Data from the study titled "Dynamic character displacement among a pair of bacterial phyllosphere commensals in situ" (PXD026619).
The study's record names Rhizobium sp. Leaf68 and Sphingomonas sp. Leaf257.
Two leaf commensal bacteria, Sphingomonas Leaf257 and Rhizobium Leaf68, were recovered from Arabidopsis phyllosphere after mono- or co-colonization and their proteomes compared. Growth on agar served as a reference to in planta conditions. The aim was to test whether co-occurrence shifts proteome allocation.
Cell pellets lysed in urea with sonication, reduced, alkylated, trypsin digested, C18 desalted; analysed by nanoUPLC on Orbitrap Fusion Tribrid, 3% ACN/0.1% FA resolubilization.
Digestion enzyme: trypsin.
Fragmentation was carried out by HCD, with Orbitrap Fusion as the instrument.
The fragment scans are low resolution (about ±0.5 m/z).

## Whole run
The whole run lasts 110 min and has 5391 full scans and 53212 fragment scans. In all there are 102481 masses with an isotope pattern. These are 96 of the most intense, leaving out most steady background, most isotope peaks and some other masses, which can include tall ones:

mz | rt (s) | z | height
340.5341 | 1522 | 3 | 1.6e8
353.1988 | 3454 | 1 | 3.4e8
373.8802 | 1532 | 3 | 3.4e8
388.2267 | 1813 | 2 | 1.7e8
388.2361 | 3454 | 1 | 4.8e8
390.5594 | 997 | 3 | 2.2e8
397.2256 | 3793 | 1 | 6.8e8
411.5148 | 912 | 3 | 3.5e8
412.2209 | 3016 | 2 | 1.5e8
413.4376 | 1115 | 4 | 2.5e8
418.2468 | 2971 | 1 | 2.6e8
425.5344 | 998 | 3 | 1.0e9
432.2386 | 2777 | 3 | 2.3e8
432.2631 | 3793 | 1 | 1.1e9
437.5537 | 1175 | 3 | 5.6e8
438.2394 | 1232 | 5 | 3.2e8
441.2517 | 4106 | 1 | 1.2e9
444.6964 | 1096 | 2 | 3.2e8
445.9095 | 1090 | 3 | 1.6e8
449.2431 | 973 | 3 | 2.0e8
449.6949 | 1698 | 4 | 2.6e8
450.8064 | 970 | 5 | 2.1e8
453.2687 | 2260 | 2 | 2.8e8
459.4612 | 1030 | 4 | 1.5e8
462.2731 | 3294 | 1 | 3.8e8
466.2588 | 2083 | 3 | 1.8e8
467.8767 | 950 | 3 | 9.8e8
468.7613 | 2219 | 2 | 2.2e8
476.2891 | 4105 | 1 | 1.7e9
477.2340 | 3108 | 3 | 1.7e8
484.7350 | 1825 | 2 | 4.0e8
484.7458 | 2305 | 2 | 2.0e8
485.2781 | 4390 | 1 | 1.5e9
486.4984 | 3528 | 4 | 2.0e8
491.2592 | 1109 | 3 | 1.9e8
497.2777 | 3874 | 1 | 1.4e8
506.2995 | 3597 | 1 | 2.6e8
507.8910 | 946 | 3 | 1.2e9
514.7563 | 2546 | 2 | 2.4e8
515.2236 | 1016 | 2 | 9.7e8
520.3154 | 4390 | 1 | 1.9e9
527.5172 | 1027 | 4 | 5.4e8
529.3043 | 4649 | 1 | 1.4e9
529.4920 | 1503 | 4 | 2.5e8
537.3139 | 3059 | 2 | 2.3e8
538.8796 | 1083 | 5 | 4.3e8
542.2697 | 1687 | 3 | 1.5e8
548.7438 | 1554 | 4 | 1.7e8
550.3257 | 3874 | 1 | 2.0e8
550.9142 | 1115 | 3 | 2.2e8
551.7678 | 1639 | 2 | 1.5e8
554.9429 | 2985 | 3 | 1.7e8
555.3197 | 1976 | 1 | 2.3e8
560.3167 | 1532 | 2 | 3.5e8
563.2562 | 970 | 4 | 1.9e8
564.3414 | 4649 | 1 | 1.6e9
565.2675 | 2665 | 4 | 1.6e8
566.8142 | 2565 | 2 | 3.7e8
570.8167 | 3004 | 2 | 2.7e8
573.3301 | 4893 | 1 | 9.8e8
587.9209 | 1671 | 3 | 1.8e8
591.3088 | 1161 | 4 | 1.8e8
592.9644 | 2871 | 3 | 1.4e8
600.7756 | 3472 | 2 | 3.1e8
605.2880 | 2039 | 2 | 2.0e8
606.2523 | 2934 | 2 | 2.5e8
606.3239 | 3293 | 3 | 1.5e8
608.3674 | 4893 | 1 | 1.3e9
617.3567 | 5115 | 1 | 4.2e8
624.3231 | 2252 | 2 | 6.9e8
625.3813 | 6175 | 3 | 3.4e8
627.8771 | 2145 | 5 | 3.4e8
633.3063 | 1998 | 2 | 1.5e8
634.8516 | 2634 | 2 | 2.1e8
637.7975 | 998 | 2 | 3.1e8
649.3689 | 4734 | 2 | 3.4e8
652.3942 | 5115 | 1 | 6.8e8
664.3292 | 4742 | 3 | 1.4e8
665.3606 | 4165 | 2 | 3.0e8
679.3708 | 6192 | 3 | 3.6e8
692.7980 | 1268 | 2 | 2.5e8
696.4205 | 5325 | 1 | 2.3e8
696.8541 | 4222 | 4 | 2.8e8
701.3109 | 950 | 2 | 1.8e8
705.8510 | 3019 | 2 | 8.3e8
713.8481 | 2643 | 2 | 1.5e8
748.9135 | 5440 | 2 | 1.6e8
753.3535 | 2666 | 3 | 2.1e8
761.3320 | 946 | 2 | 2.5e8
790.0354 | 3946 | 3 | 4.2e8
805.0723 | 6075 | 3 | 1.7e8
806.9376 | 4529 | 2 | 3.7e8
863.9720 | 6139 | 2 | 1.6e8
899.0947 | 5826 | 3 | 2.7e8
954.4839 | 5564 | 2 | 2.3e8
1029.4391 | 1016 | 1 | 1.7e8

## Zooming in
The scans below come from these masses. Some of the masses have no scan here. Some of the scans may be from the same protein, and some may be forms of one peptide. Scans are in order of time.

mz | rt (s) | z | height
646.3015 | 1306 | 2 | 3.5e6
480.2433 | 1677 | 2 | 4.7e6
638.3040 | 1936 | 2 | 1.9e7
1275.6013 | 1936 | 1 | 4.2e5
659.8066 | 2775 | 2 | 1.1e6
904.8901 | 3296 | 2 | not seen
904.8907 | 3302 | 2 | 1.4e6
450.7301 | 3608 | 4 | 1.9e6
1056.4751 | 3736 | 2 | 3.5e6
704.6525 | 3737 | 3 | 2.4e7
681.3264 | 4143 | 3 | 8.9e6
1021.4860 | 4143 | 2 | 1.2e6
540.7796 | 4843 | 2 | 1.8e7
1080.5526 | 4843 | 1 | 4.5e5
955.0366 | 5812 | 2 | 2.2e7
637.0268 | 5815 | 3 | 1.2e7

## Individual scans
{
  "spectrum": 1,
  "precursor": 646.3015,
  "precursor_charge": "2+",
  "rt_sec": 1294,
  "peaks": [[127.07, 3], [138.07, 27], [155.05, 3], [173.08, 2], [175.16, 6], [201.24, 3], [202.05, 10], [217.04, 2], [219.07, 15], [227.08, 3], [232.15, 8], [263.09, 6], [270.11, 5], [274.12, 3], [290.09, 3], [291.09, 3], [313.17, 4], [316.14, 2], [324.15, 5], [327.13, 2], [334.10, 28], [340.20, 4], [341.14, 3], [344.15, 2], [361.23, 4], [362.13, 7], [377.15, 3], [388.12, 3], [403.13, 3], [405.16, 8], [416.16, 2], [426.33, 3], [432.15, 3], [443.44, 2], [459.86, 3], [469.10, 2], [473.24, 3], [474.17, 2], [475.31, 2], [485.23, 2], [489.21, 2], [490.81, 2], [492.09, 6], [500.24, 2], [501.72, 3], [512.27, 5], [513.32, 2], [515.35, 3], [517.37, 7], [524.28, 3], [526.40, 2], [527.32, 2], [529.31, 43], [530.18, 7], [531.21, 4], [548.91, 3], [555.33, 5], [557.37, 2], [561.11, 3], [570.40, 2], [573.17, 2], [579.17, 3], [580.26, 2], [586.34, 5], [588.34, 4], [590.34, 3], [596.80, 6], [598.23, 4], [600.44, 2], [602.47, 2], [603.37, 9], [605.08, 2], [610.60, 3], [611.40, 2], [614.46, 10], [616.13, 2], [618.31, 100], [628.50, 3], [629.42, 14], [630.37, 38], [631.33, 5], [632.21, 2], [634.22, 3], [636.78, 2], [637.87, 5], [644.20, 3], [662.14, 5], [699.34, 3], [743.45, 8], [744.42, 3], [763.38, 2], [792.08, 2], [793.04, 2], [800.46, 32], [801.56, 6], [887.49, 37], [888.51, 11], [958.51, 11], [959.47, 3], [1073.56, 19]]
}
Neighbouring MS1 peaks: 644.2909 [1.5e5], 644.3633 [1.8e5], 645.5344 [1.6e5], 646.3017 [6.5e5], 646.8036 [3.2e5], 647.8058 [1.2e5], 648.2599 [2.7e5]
Possible peptides:
- AM(ox)DASGITPAEGR | 0.99
Protein: FdhF/YdeP family oxidoreductase (N4G62_17885, A0ABU5LVE4, Sphingomonas sanguinis)
Labelled peaks:
ion	m/z
y1	175.16
y2	232.15
y3	361.23
y4	432.15
y5	529.31
y6	630.37
y7	743.45
y8	800.46
y9	887.49
y10	958.51
y11	1073.56
b2	219.07
b3	334.10
b4	405.16
b8	763.38
y3-NH3	344.15
y5-NH3	512.27
b2-NH3	202.05
b3-H2O	316.14
a4	377.15
y5 13C	530.18
y6 13C	631.33
y7 13C	744.42
y8 13C	801.56
y9 13C	888.51
y10 13C	959.47

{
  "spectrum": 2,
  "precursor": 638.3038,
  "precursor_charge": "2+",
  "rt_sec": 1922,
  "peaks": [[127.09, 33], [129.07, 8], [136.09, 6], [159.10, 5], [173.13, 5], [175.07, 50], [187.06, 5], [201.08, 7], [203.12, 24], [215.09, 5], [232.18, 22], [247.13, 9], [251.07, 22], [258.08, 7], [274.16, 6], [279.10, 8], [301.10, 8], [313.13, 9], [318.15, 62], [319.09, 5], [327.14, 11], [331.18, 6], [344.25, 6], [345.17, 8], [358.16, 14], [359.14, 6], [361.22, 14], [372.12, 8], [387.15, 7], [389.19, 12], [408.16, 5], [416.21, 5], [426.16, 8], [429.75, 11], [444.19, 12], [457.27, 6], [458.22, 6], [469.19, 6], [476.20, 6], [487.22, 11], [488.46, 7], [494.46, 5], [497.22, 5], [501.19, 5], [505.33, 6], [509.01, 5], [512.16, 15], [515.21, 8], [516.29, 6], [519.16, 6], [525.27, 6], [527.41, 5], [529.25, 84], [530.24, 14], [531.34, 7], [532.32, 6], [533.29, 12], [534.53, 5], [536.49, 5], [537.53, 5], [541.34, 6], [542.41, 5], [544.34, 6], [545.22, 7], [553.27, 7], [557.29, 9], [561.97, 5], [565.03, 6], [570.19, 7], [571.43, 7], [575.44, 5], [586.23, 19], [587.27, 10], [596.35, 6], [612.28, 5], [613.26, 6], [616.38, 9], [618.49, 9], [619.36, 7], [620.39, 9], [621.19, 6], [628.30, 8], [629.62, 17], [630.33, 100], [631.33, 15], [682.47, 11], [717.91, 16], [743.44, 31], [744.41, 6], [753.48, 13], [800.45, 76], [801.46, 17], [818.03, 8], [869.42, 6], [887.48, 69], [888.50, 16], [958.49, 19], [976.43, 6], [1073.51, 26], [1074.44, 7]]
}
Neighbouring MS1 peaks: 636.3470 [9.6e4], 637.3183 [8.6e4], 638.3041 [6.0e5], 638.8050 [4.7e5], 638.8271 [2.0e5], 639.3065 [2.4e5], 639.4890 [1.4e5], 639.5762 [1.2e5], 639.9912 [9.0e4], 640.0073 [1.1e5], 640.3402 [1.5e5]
Against scan 1, this peptide measures about 16.00 Da lighter. The peaks in common include that scan's y3, y5, y6, y7, y8, y9, y10 and y11. Shifted by that mass: that scan's b2 to 203.12, b3 to 318.15, b4 to 389.19.
Possible peptides:
- AMDASGITPAEGR | 0.99
Protein: FdhF/YdeP family oxidoreductase (N4G62_17885, A0ABU5LVE4, Sphingomonas sanguinis)
Labelled peaks:
ion	m/z
y2	232.18
y3	361.22
y5	529.25
y6	630.33
y7	743.44
y8	800.45
y9	887.48
y9^2	444.19
y10	958.49
y11	1073.51
b2	203.12
b3	318.15
b4	389.19
b5	476.20
b6	533.29
y2-NH3	215.09
y3-NH3	344.25
y6-H2O	612.28
y9-H2O	869.42
b5-H2O	458.22
b6-H2O	515.21
b7-H2O	628.30
a2 or y1	175.07
precursor-H2O^2	629.62
y5 13C	530.24
y6 13C	631.33
y7 13C	744.41
y8 13C	801.46
y9 13C	888.50
y11 13C	1074.44

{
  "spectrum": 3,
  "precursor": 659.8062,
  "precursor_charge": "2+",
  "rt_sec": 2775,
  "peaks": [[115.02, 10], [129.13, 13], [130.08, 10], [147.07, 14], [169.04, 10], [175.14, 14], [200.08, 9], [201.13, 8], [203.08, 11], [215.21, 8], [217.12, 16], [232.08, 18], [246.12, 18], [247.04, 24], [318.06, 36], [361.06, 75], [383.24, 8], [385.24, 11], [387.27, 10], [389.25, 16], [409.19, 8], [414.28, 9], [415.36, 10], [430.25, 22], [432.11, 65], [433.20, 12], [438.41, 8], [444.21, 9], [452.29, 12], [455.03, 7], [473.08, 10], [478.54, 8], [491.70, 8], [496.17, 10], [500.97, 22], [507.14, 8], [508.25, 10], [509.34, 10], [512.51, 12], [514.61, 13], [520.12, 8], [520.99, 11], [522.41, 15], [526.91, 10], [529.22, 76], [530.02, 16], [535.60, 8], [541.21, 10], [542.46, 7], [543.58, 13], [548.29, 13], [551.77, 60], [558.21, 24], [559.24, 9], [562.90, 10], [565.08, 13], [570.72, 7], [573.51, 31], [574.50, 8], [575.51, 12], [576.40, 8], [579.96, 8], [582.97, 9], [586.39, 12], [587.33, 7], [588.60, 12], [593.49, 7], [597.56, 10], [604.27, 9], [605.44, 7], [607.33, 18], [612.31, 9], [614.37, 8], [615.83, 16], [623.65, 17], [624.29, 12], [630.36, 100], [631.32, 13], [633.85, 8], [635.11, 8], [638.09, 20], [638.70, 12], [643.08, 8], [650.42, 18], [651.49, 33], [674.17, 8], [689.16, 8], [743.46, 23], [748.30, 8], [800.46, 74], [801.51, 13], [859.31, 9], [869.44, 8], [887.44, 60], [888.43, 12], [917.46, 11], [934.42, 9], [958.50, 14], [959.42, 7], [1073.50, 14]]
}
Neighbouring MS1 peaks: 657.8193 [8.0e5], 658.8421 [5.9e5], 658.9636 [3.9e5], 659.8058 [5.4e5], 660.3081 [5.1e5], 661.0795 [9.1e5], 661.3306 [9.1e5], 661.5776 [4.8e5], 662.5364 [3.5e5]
Compared with scan 2, the neutral mass is about 43.00 Da heavier. The peaks in common include that scan's y2, y5, y6, y7, y8, y9 and y11. Moved by the same mass: that scan's b2 to 246.12.
Possible peptides:
- (carb)-AMDASGITPAEGR | 0.85
Protein: FdhF/YdeP family oxidoreductase (N4G62_17885, A0ABU5LVE4, Sphingomonas sanguinis)
Labelled peaks:
ion	m/z
y1	175.14
y2	232.08
y5	529.22
y6	630.36
y7	743.46
y8	800.46
y9	887.44
y11	1073.50
b1	115.02
b2	246.12
b7	689.16
b6-H2O	558.21
y3 or b3	361.06
y4 or b4	432.11
y10 or b10	958.50
b6-H2O 13C	559.24
y6 13C	631.32
y8 13C	801.51
y9 13C	888.43

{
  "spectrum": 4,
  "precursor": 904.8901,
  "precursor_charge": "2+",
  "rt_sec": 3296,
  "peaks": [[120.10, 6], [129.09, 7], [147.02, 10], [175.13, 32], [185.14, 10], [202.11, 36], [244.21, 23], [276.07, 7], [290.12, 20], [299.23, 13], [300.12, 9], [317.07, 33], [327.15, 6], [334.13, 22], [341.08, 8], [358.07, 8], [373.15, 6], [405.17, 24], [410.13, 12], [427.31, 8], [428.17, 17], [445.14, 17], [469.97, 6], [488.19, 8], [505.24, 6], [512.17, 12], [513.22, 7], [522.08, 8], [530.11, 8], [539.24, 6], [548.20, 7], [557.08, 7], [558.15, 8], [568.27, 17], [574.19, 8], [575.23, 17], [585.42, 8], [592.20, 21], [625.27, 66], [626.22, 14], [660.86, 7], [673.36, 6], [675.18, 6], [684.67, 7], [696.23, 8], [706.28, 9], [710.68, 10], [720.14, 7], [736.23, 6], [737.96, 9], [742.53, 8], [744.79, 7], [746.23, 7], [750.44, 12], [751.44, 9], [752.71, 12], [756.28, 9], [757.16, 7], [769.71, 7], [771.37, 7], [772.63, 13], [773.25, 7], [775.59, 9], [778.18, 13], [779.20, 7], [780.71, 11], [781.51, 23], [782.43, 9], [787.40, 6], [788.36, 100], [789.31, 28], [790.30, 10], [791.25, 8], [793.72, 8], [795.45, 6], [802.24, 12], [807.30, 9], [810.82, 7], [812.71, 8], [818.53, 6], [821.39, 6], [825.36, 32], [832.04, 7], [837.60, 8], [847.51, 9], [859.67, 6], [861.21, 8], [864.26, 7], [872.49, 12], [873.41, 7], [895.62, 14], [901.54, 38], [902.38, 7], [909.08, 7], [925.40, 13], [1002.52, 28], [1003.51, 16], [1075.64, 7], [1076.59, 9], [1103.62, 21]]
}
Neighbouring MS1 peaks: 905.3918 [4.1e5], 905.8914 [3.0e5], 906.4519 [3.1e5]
Possible peptides:
- SNDQFNTTIYGYDDR | 0.99
Protein: FdhF/YdeP family oxidoreductase (N4G62_17885, A0ABU5LVE4, Sphingomonas sanguinis)
Labelled peaks:
ion	m/z
y1	175.13
y2	290.12
y3	405.17
y4	568.27
y5	625.27
y6	788.36
y7	901.54
y8	1002.52
y9	1103.62
b2	202.11
b3	317.07
b4	445.14
b5	592.20
b6	706.28
b7	807.30
y6-NH3	771.37
b2-NH3	185.14
b4-NH3	428.17
b5-H2O	574.19
b5-NH3	575.23
Imm-F	120.10
y5 13C	626.22
y7 13C	902.38

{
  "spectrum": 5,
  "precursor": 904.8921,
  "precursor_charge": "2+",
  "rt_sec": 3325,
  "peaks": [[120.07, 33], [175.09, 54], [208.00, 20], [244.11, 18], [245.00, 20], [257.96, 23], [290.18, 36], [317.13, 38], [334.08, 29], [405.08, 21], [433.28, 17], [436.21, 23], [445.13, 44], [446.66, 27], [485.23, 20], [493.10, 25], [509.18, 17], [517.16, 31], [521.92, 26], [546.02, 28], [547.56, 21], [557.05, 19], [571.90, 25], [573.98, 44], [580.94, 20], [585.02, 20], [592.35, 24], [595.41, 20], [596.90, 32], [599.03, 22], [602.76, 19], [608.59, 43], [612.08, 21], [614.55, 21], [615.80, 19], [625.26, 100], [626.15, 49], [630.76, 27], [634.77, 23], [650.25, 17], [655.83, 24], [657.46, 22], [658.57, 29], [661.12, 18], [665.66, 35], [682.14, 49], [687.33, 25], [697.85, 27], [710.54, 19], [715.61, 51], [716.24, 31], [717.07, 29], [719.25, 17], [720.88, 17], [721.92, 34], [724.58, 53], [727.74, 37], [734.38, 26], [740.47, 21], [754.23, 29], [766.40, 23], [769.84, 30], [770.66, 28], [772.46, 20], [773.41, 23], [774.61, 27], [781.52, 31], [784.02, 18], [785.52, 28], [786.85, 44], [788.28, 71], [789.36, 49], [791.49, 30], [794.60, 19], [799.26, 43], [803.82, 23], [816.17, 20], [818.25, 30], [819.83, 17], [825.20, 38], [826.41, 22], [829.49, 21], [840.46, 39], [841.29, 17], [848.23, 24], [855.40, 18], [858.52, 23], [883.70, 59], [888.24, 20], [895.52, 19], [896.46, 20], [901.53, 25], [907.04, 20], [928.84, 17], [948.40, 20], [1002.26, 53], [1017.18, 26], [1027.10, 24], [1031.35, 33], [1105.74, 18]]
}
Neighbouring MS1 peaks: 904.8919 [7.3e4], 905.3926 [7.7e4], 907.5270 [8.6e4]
The same precursor as scan 4 and at about the same time. Shared peaks include that scan's b4, b5, y1, y2, y3, y5, y6 and y8.
Possible peptides:
- SNDQFNTTIYGYDDR | 0.99
Protein: FdhF/YdeP family oxidoreductase (N4G62_17885, A0ABU5LVE4, Sphingomonas sanguinis)
Labelled peaks:
ion	m/z
y1	175.09
y2	290.18
y3	405.08
y5	625.26
y6	788.28
y8	1002.26
b3	317.13
b4	445.13
b5	592.35
Imm-F	120.07
y5 13C	626.15

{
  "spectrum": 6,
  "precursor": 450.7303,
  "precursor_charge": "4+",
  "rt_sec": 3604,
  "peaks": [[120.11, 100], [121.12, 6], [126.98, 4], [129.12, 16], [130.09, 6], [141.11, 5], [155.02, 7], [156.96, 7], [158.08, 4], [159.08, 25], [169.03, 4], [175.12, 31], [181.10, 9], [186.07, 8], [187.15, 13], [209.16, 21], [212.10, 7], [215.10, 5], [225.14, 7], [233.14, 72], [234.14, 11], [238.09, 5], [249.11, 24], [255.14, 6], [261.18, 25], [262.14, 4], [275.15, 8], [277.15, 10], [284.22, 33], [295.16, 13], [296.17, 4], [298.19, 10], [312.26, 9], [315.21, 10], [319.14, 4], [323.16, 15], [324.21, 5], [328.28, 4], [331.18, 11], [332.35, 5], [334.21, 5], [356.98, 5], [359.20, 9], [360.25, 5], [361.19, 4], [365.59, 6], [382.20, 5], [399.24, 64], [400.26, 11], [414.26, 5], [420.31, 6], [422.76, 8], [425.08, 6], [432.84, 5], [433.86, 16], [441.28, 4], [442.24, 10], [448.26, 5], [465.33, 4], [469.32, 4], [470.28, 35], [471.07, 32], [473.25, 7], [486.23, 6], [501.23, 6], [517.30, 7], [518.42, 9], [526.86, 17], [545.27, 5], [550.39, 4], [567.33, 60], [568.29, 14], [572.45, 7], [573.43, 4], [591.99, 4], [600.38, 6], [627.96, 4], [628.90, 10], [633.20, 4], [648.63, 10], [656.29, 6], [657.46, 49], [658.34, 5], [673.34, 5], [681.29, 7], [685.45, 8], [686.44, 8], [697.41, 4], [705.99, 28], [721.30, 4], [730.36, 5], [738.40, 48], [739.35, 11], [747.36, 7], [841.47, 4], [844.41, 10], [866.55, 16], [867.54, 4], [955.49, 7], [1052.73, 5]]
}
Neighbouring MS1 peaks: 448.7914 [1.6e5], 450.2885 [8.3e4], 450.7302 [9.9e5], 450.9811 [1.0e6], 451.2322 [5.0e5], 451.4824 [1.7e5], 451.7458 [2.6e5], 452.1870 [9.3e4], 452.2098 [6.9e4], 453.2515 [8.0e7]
Possible peptides:
- LFEPGGFWKGNPASHR | 0.99
Protein: FdhF/YdeP family oxidoreductase (N4G62_17885, A0ABU5LVE4, Sphingomonas sanguinis)
Labelled peaks:
ion	m/z
y1	175.12
y2	312.26
y3	399.24
y4	470.28
y5	567.33
y5^2	284.22
y6	681.29
y7	738.40
y8	866.55
y8^2	433.86
y9^2	526.86
y10^2	600.38
y11^2	628.90
y12^2	657.46
y13^2	705.99
b2	261.18
y2-NH3	295.16
y3-NH3	382.20
b4-H2O	469.32
b7-H2O	730.36
a2	233.14
Imm-F	120.11
Imm-W	159.08
y3 13C	400.26
y5 13C	568.29
y7 13C	739.35
y8 13C	867.54

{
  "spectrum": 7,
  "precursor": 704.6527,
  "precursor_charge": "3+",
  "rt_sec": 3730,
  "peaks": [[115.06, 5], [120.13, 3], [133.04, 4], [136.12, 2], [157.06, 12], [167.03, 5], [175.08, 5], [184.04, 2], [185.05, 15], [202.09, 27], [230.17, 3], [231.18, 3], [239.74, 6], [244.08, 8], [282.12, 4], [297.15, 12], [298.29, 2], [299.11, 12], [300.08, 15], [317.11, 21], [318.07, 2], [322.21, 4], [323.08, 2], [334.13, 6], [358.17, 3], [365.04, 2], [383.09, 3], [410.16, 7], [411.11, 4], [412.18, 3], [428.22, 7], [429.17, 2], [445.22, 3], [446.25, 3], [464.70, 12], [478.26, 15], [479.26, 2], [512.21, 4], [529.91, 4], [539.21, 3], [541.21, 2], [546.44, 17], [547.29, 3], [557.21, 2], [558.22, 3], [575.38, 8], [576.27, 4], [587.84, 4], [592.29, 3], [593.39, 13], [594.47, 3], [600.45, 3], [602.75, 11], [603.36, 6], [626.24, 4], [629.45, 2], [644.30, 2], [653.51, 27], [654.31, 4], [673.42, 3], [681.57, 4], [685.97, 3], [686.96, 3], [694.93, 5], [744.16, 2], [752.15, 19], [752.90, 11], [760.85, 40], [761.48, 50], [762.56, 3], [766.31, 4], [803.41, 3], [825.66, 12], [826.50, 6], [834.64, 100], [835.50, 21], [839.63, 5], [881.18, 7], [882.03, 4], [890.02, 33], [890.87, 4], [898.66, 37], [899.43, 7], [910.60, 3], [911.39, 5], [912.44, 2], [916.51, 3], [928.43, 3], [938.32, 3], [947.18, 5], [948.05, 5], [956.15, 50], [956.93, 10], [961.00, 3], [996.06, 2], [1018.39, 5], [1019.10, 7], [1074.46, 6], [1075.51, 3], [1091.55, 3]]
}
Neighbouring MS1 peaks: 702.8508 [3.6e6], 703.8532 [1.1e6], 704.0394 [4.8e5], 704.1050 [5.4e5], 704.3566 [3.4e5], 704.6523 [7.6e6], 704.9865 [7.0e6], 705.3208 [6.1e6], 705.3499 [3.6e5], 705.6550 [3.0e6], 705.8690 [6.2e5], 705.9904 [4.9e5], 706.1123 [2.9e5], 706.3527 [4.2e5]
Compared with scan 5, the neutral mass is about 303.17 Da heavier. Recurring here: that scan's b3, b4, b5 and y1. Moved by the same mass: scan 5's y2 to 593.39 (y4 here), y5 to 928.43 (y7 here), y6 to 1091.55 (y8 here).
Possible peptides:
- SNDQFNTTIYGYDDRFR | 0.99
Protein: FdhF/YdeP family oxidoreductase (N4G62_17885, A0ABU5LVE4, Sphingomonas sanguinis)
Labelled peaks:
ion	m/z
y1	175.08
y2	322.21
y3	478.26
y4	593.39
y7	928.43
y7^2	464.70
y8	1091.55
y8^2	546.44
y9^2	602.75
y10^2	653.51
y13^2	834.64
y14^2	898.66
y15^2	956.15
b2	202.09
b3	317.11
b4	445.22
b5	592.29
y1-H2O	157.06
y13-H2O^2	825.66
b2-NH3	185.05
b3-H2O	299.11
b3-NH3	300.08
y4-H2O or b5-NH3	575.38
Imm-F	120.13
Imm-Y	136.12
y3 13C	479.26
y4 13C	594.47

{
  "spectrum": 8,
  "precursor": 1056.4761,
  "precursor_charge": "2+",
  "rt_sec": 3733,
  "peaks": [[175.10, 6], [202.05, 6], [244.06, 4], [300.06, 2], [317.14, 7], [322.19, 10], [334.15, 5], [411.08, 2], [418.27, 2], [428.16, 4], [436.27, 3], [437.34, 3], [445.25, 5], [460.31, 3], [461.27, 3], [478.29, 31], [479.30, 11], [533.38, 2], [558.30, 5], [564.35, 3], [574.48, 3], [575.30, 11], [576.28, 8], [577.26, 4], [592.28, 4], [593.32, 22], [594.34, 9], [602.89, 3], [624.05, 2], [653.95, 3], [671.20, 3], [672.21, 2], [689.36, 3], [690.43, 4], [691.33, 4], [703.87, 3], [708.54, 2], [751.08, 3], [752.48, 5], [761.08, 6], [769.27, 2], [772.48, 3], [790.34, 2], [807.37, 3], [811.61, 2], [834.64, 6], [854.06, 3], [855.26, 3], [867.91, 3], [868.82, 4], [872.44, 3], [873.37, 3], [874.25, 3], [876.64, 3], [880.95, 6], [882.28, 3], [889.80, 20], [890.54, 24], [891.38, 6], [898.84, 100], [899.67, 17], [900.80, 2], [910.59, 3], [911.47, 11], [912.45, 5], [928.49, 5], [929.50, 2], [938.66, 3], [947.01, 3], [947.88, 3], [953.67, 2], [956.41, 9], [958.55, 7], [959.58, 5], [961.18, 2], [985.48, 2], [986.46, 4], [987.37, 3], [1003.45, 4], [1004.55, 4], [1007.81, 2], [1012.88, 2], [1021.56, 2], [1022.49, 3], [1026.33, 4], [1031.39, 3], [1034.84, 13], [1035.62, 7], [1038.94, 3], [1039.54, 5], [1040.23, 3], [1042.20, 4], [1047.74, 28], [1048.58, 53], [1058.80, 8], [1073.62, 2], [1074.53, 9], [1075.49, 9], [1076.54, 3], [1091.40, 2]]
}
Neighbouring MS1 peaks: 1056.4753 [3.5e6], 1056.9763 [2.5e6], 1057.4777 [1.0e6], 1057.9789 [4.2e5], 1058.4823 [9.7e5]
Same neutral mass as scan 7, in a different charge state and at about the same time. The peaks in common include scan 7's y1, y2, y3, y4, y7, y8, y14^2 and y15^2.
Possible peptides:
- SNDQFNTTIYGYDDRFR | 0.99
Protein: FdhF/YdeP family oxidoreductase (N4G62_17885, A0ABU5LVE4, Sphingomonas sanguinis)
Labelled peaks:
ion	m/z
y1	175.10
y2	322.19
y3	478.29
y4	593.32
y7	928.49
y8	1091.40
y14^2	898.84
y15^2	956.41
b2	202.05
b3	317.14
b4	445.25
b5	592.28
b7	807.37
b9	1021.56
y3-H2O	460.31
y5-NH3	691.33
y7-NH3	911.47
y8-NH3	1074.53
b3-NH3	300.06
b4-NH3	428.16
b7-NH3	790.34
b9-H2O	1003.45
b5-NH3 or y4-H2O	575.30
precursor-H2O^2	1047.74
y3 13C	479.30
y4 13C	594.34
y7-NH3 13C	912.45
y7 13C	929.50

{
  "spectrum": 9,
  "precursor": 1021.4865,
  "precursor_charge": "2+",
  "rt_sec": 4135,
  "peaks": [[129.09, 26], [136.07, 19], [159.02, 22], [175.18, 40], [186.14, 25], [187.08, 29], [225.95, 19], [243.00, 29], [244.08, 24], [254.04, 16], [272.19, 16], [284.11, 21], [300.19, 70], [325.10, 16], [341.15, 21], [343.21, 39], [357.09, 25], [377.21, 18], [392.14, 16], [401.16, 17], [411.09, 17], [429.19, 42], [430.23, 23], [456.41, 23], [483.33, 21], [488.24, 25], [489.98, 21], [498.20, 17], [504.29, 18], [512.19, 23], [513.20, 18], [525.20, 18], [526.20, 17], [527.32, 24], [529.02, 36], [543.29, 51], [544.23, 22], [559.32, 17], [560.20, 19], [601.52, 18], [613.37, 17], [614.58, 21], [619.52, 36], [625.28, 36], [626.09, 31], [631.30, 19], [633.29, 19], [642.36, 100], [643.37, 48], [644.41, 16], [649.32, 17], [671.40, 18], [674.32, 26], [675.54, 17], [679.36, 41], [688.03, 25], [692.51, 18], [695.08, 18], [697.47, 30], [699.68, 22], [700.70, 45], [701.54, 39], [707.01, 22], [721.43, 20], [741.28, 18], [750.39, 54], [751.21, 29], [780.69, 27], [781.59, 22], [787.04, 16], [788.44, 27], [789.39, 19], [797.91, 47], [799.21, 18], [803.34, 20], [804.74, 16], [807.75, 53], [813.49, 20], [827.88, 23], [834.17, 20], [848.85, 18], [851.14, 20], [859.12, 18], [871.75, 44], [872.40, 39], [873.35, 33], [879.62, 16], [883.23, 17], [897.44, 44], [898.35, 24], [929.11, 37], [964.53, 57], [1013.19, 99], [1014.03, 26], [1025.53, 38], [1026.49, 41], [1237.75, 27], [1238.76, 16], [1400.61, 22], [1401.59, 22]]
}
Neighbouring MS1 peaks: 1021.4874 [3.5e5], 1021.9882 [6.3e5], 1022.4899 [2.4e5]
Possible peptides:
- N(deam)AIENVYPDKFANFNER | 0.95
Protein: FdhF/YdeP family oxidoreductase (N4G62_17885, A0ABU5LVE4, Sphingomonas sanguinis)
Labelled peaks:
ion	m/z
y1	175.18
y5	679.36
y6	750.39
y7	897.44
y8	1025.53
y10	1237.75
y10^2	619.52
y11	1400.61
y13^2	807.75
y14^2	872.40
b2	187.08
b3	300.19
b4	429.19
b5	543.29
b6	642.36
b5-H2O	525.20
b6-NH3	625.28
b7-NH3	788.44
a2	159.02
a3	272.19
y3-NH3 or a4	401.16
Imm-Y	136.07
b5 13C	544.23
b6 13C	643.37
y6 13C	751.21
y7 13C	898.35
y10 13C	1238.76
y11 13C	1401.59

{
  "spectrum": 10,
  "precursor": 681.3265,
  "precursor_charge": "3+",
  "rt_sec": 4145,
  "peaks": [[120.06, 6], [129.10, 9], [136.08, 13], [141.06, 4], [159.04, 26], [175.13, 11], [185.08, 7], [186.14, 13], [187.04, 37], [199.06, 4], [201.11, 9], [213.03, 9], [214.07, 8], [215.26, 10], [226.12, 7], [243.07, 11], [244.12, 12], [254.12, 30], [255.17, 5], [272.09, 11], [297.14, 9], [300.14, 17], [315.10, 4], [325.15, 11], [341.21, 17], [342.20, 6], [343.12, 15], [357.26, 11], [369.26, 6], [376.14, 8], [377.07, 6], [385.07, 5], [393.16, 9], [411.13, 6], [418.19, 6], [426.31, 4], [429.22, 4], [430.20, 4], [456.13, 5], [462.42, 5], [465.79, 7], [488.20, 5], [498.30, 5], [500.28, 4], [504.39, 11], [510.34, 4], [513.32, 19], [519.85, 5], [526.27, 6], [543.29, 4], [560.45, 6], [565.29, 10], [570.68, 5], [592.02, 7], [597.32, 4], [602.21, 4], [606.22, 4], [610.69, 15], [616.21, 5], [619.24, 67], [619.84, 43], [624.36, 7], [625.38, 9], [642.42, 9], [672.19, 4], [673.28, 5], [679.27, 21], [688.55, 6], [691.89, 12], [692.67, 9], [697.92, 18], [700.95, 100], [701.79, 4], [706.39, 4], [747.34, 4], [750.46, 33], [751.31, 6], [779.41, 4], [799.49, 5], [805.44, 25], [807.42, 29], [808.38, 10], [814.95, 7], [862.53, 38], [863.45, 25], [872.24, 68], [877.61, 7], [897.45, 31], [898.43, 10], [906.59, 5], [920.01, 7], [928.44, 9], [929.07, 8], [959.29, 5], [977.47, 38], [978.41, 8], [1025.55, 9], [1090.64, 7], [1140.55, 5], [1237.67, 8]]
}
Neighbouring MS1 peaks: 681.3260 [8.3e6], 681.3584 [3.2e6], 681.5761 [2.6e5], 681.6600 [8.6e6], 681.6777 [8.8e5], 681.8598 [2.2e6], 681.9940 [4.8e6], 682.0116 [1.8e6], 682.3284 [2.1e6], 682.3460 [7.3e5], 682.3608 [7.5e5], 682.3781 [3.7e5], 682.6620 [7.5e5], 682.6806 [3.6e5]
The same neutral mass as scan 9, in a different charge state and at about the same time. The peaks in common include scan 9's y1, y5, y7, y8, y10, y10^2, y13^2 and y14^2.
Possible peptides:
- N(deam)AIENVYPDKFANFNER | 0.98
Protein: FdhF/YdeP family oxidoreductase (N4G62_17885, A0ABU5LVE4, Sphingomonas sanguinis)
Labelled peaks:
ion	m/z
y1	175.13
y3	418.19
y4	565.29
y5	679.27
y7	897.45
y8	1025.55
y8^2	513.32
y9	1140.55
y10	1237.67
y10^2	619.24
y11^2	700.95
y13^2	807.42
y14^2	872.24
y15^2	928.44
b2	187.04
b3	300.14
b4	429.22
b4^2	215.26
b5	543.29
b6	642.42
b7	805.44
y8-H2O^2	504.39
y11-H2O^2	691.89
b5-NH3	526.27
b6-H2O	624.36
b6-NH3	625.38
a2	159.04
a3 or b5^2	272.09
y6 or y12^2	750.46
Imm-F	120.06
Imm-Y	136.08
y7 13C	898.43

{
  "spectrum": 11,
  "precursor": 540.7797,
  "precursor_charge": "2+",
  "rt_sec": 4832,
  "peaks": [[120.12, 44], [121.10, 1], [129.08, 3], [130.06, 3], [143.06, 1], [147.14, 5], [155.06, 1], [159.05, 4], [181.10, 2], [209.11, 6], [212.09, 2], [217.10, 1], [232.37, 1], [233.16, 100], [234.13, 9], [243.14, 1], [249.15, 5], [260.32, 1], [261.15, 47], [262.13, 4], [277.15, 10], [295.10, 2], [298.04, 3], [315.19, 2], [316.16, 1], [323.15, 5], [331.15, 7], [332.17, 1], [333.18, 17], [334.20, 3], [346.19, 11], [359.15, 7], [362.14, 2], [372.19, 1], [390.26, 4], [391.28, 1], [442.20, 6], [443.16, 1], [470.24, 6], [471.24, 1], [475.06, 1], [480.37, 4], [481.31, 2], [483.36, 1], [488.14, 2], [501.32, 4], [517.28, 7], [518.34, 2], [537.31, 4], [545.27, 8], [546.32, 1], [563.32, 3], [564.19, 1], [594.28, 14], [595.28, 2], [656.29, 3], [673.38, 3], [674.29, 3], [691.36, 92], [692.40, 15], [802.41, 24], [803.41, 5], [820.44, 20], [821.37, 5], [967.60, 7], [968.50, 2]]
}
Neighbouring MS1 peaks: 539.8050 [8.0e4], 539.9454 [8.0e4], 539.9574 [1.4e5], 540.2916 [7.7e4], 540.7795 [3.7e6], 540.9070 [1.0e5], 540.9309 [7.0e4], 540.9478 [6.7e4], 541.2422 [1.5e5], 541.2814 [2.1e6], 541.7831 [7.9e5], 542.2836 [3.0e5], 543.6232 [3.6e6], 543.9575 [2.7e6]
Against scan 6, this peptide measures about 719.35 Da lighter. The peaks in common include that scan's b2. Moved by the same mass, divided by the ion's charge: that scan's y8 to 147.14 (y1 here), y13^2 to 346.19 (y6^2 here).
Possible peptides:
- LFEPGGFWK | 0.99
Protein: FdhF/YdeP family oxidoreductase (N4G62_17885, A0ABU5LVE4, Sphingomonas sanguinis)
Labelled peaks:
ion	m/z
y1	147.14
y2	333.18
y3	480.37
y4	537.31
y5	594.28
y6	691.36
y6^2	346.19
y7	820.44
y8	967.60
b2	261.15
b3	390.26
y1-H2O	129.08
y2-H2O	315.19
y6-H2O	673.38
y7-H2O	802.41
a2	233.16
Imm-F	120.12
Imm-W	159.05
b3 13C	391.28
y5 13C	595.28
y6 13C	692.40
y7 13C	821.37
y8 13C	968.50

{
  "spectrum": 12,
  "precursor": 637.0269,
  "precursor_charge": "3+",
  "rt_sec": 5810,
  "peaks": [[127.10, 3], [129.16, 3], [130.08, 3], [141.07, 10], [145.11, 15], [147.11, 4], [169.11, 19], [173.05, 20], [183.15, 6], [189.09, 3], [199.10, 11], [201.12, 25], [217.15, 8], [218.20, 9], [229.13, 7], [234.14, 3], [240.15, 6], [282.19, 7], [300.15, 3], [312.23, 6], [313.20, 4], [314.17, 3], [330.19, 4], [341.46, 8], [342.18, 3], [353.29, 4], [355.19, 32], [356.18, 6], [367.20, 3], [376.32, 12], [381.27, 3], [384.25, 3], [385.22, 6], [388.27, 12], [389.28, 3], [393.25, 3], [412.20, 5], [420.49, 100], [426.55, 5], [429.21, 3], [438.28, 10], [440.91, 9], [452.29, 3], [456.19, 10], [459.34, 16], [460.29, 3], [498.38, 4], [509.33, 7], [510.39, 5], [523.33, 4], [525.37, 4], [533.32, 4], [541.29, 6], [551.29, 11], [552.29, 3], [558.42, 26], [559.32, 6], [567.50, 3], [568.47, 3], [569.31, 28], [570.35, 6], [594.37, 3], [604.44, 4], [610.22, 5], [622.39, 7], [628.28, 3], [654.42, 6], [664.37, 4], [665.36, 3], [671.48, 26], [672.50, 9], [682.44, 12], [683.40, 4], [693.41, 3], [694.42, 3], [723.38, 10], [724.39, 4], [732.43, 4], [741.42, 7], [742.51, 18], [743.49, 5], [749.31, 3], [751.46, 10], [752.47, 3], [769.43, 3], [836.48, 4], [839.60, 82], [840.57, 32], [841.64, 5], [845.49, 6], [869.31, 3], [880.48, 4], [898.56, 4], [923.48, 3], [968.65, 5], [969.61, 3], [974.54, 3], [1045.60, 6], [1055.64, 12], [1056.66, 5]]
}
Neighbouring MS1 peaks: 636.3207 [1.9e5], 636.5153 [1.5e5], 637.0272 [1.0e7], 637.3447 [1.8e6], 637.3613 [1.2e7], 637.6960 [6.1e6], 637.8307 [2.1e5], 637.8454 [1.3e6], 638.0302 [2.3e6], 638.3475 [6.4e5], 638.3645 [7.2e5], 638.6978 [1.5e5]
Possible peptides:
- ATPAADTLLSEPAIVAGIAK | 0.99
Protein: FdhF/YdeP family oxidoreductase (N4G62_17885, A0ABU5LVE4, Sphingomonas sanguinis)
Labelled peaks:
ion	m/z
y1	147.11
y2	218.20
y4	388.27
y5	459.34
y6	558.42
y7	671.48
y8	742.51
y9	839.60
y9^2	420.49
y10	968.65
y11	1055.64
b2	173.05
b5	412.20
b7	628.28
b8	741.42
y1-H2O	129.16
y2-NH3	201.12
y7-NH3	654.42
b8-H2O	723.38
b9-H2O	836.48
a2	145.11
y4 13C	389.28
y5 13C	460.29
y6 13C	559.32
y7 13C	672.50
b8-H2O 13C	724.39
y8 13C	743.49
y9 13C	840.57
y10 13C	969.61
y11 13C	1056.66

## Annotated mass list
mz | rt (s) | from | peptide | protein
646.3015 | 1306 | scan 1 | AM(ox)DASGITPAEGR | FdhF/YdeP family oxidoreductase (A0ABU5LVE4)
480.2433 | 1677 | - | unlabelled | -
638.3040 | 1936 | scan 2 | AMDASGITPAEGR | FdhF/YdeP family oxidoreductase (A0ABU5LVE4)
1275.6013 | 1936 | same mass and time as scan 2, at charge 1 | AMDASGITPAEGR | FdhF/YdeP family oxidoreductase (A0ABU5LVE4)
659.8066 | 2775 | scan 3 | (carb)-AMDASGITPAEGR | FdhF/YdeP family oxidoreductase (A0ABU5LVE4)
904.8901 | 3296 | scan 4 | SNDQFNTTIYGYDDR | FdhF/YdeP family oxidoreductase (A0ABU5LVE4)
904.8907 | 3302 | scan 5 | SNDQFNTTIYGYDDR | FdhF/YdeP family oxidoreductase (A0ABU5LVE4)
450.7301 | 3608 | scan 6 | LFEPGGFWKGNPASHR | FdhF/YdeP family oxidoreductase (A0ABU5LVE4)
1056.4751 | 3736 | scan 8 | SNDQFNTTIYGYDDRFR | FdhF/YdeP family oxidoreductase (A0ABU5LVE4)
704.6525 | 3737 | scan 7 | SNDQFNTTIYGYDDRFR | FdhF/YdeP family oxidoreductase (A0ABU5LVE4)
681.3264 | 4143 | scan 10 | N(deam)AIENVYPDKFANFNER | FdhF/YdeP family oxidoreductase (A0ABU5LVE4)
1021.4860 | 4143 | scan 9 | N(deam)AIENVYPDKFANFNER | FdhF/YdeP family oxidoreductase (A0ABU5LVE4)
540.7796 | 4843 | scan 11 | LFEPGGFWK | FdhF/YdeP family oxidoreductase (A0ABU5LVE4)
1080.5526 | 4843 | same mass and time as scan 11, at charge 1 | LFEPGGFWK | FdhF/YdeP family oxidoreductase (A0ABU5LVE4)
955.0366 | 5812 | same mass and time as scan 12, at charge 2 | ATPAADTLLSEPAIVAGIAK | FdhF/YdeP family oxidoreductase (A0ABU5LVE4)
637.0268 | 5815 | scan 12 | ATPAADTLLSEPAIVAGIAK | FdhF/YdeP family oxidoreductase (A0ABU5LVE4)

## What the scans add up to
- Scans 1, 2, 3, 4, 5, 6, 7, 8, 9, 10, 11 and 12: 7 peptides of FdhF/YdeP family oxidoreductase (N4G62_17885, A0ABU5LVE4, Sphingomonas sanguinis). These scans cover residues 544-563, 586-618, 634-646 and 654-670 of its 762 residues.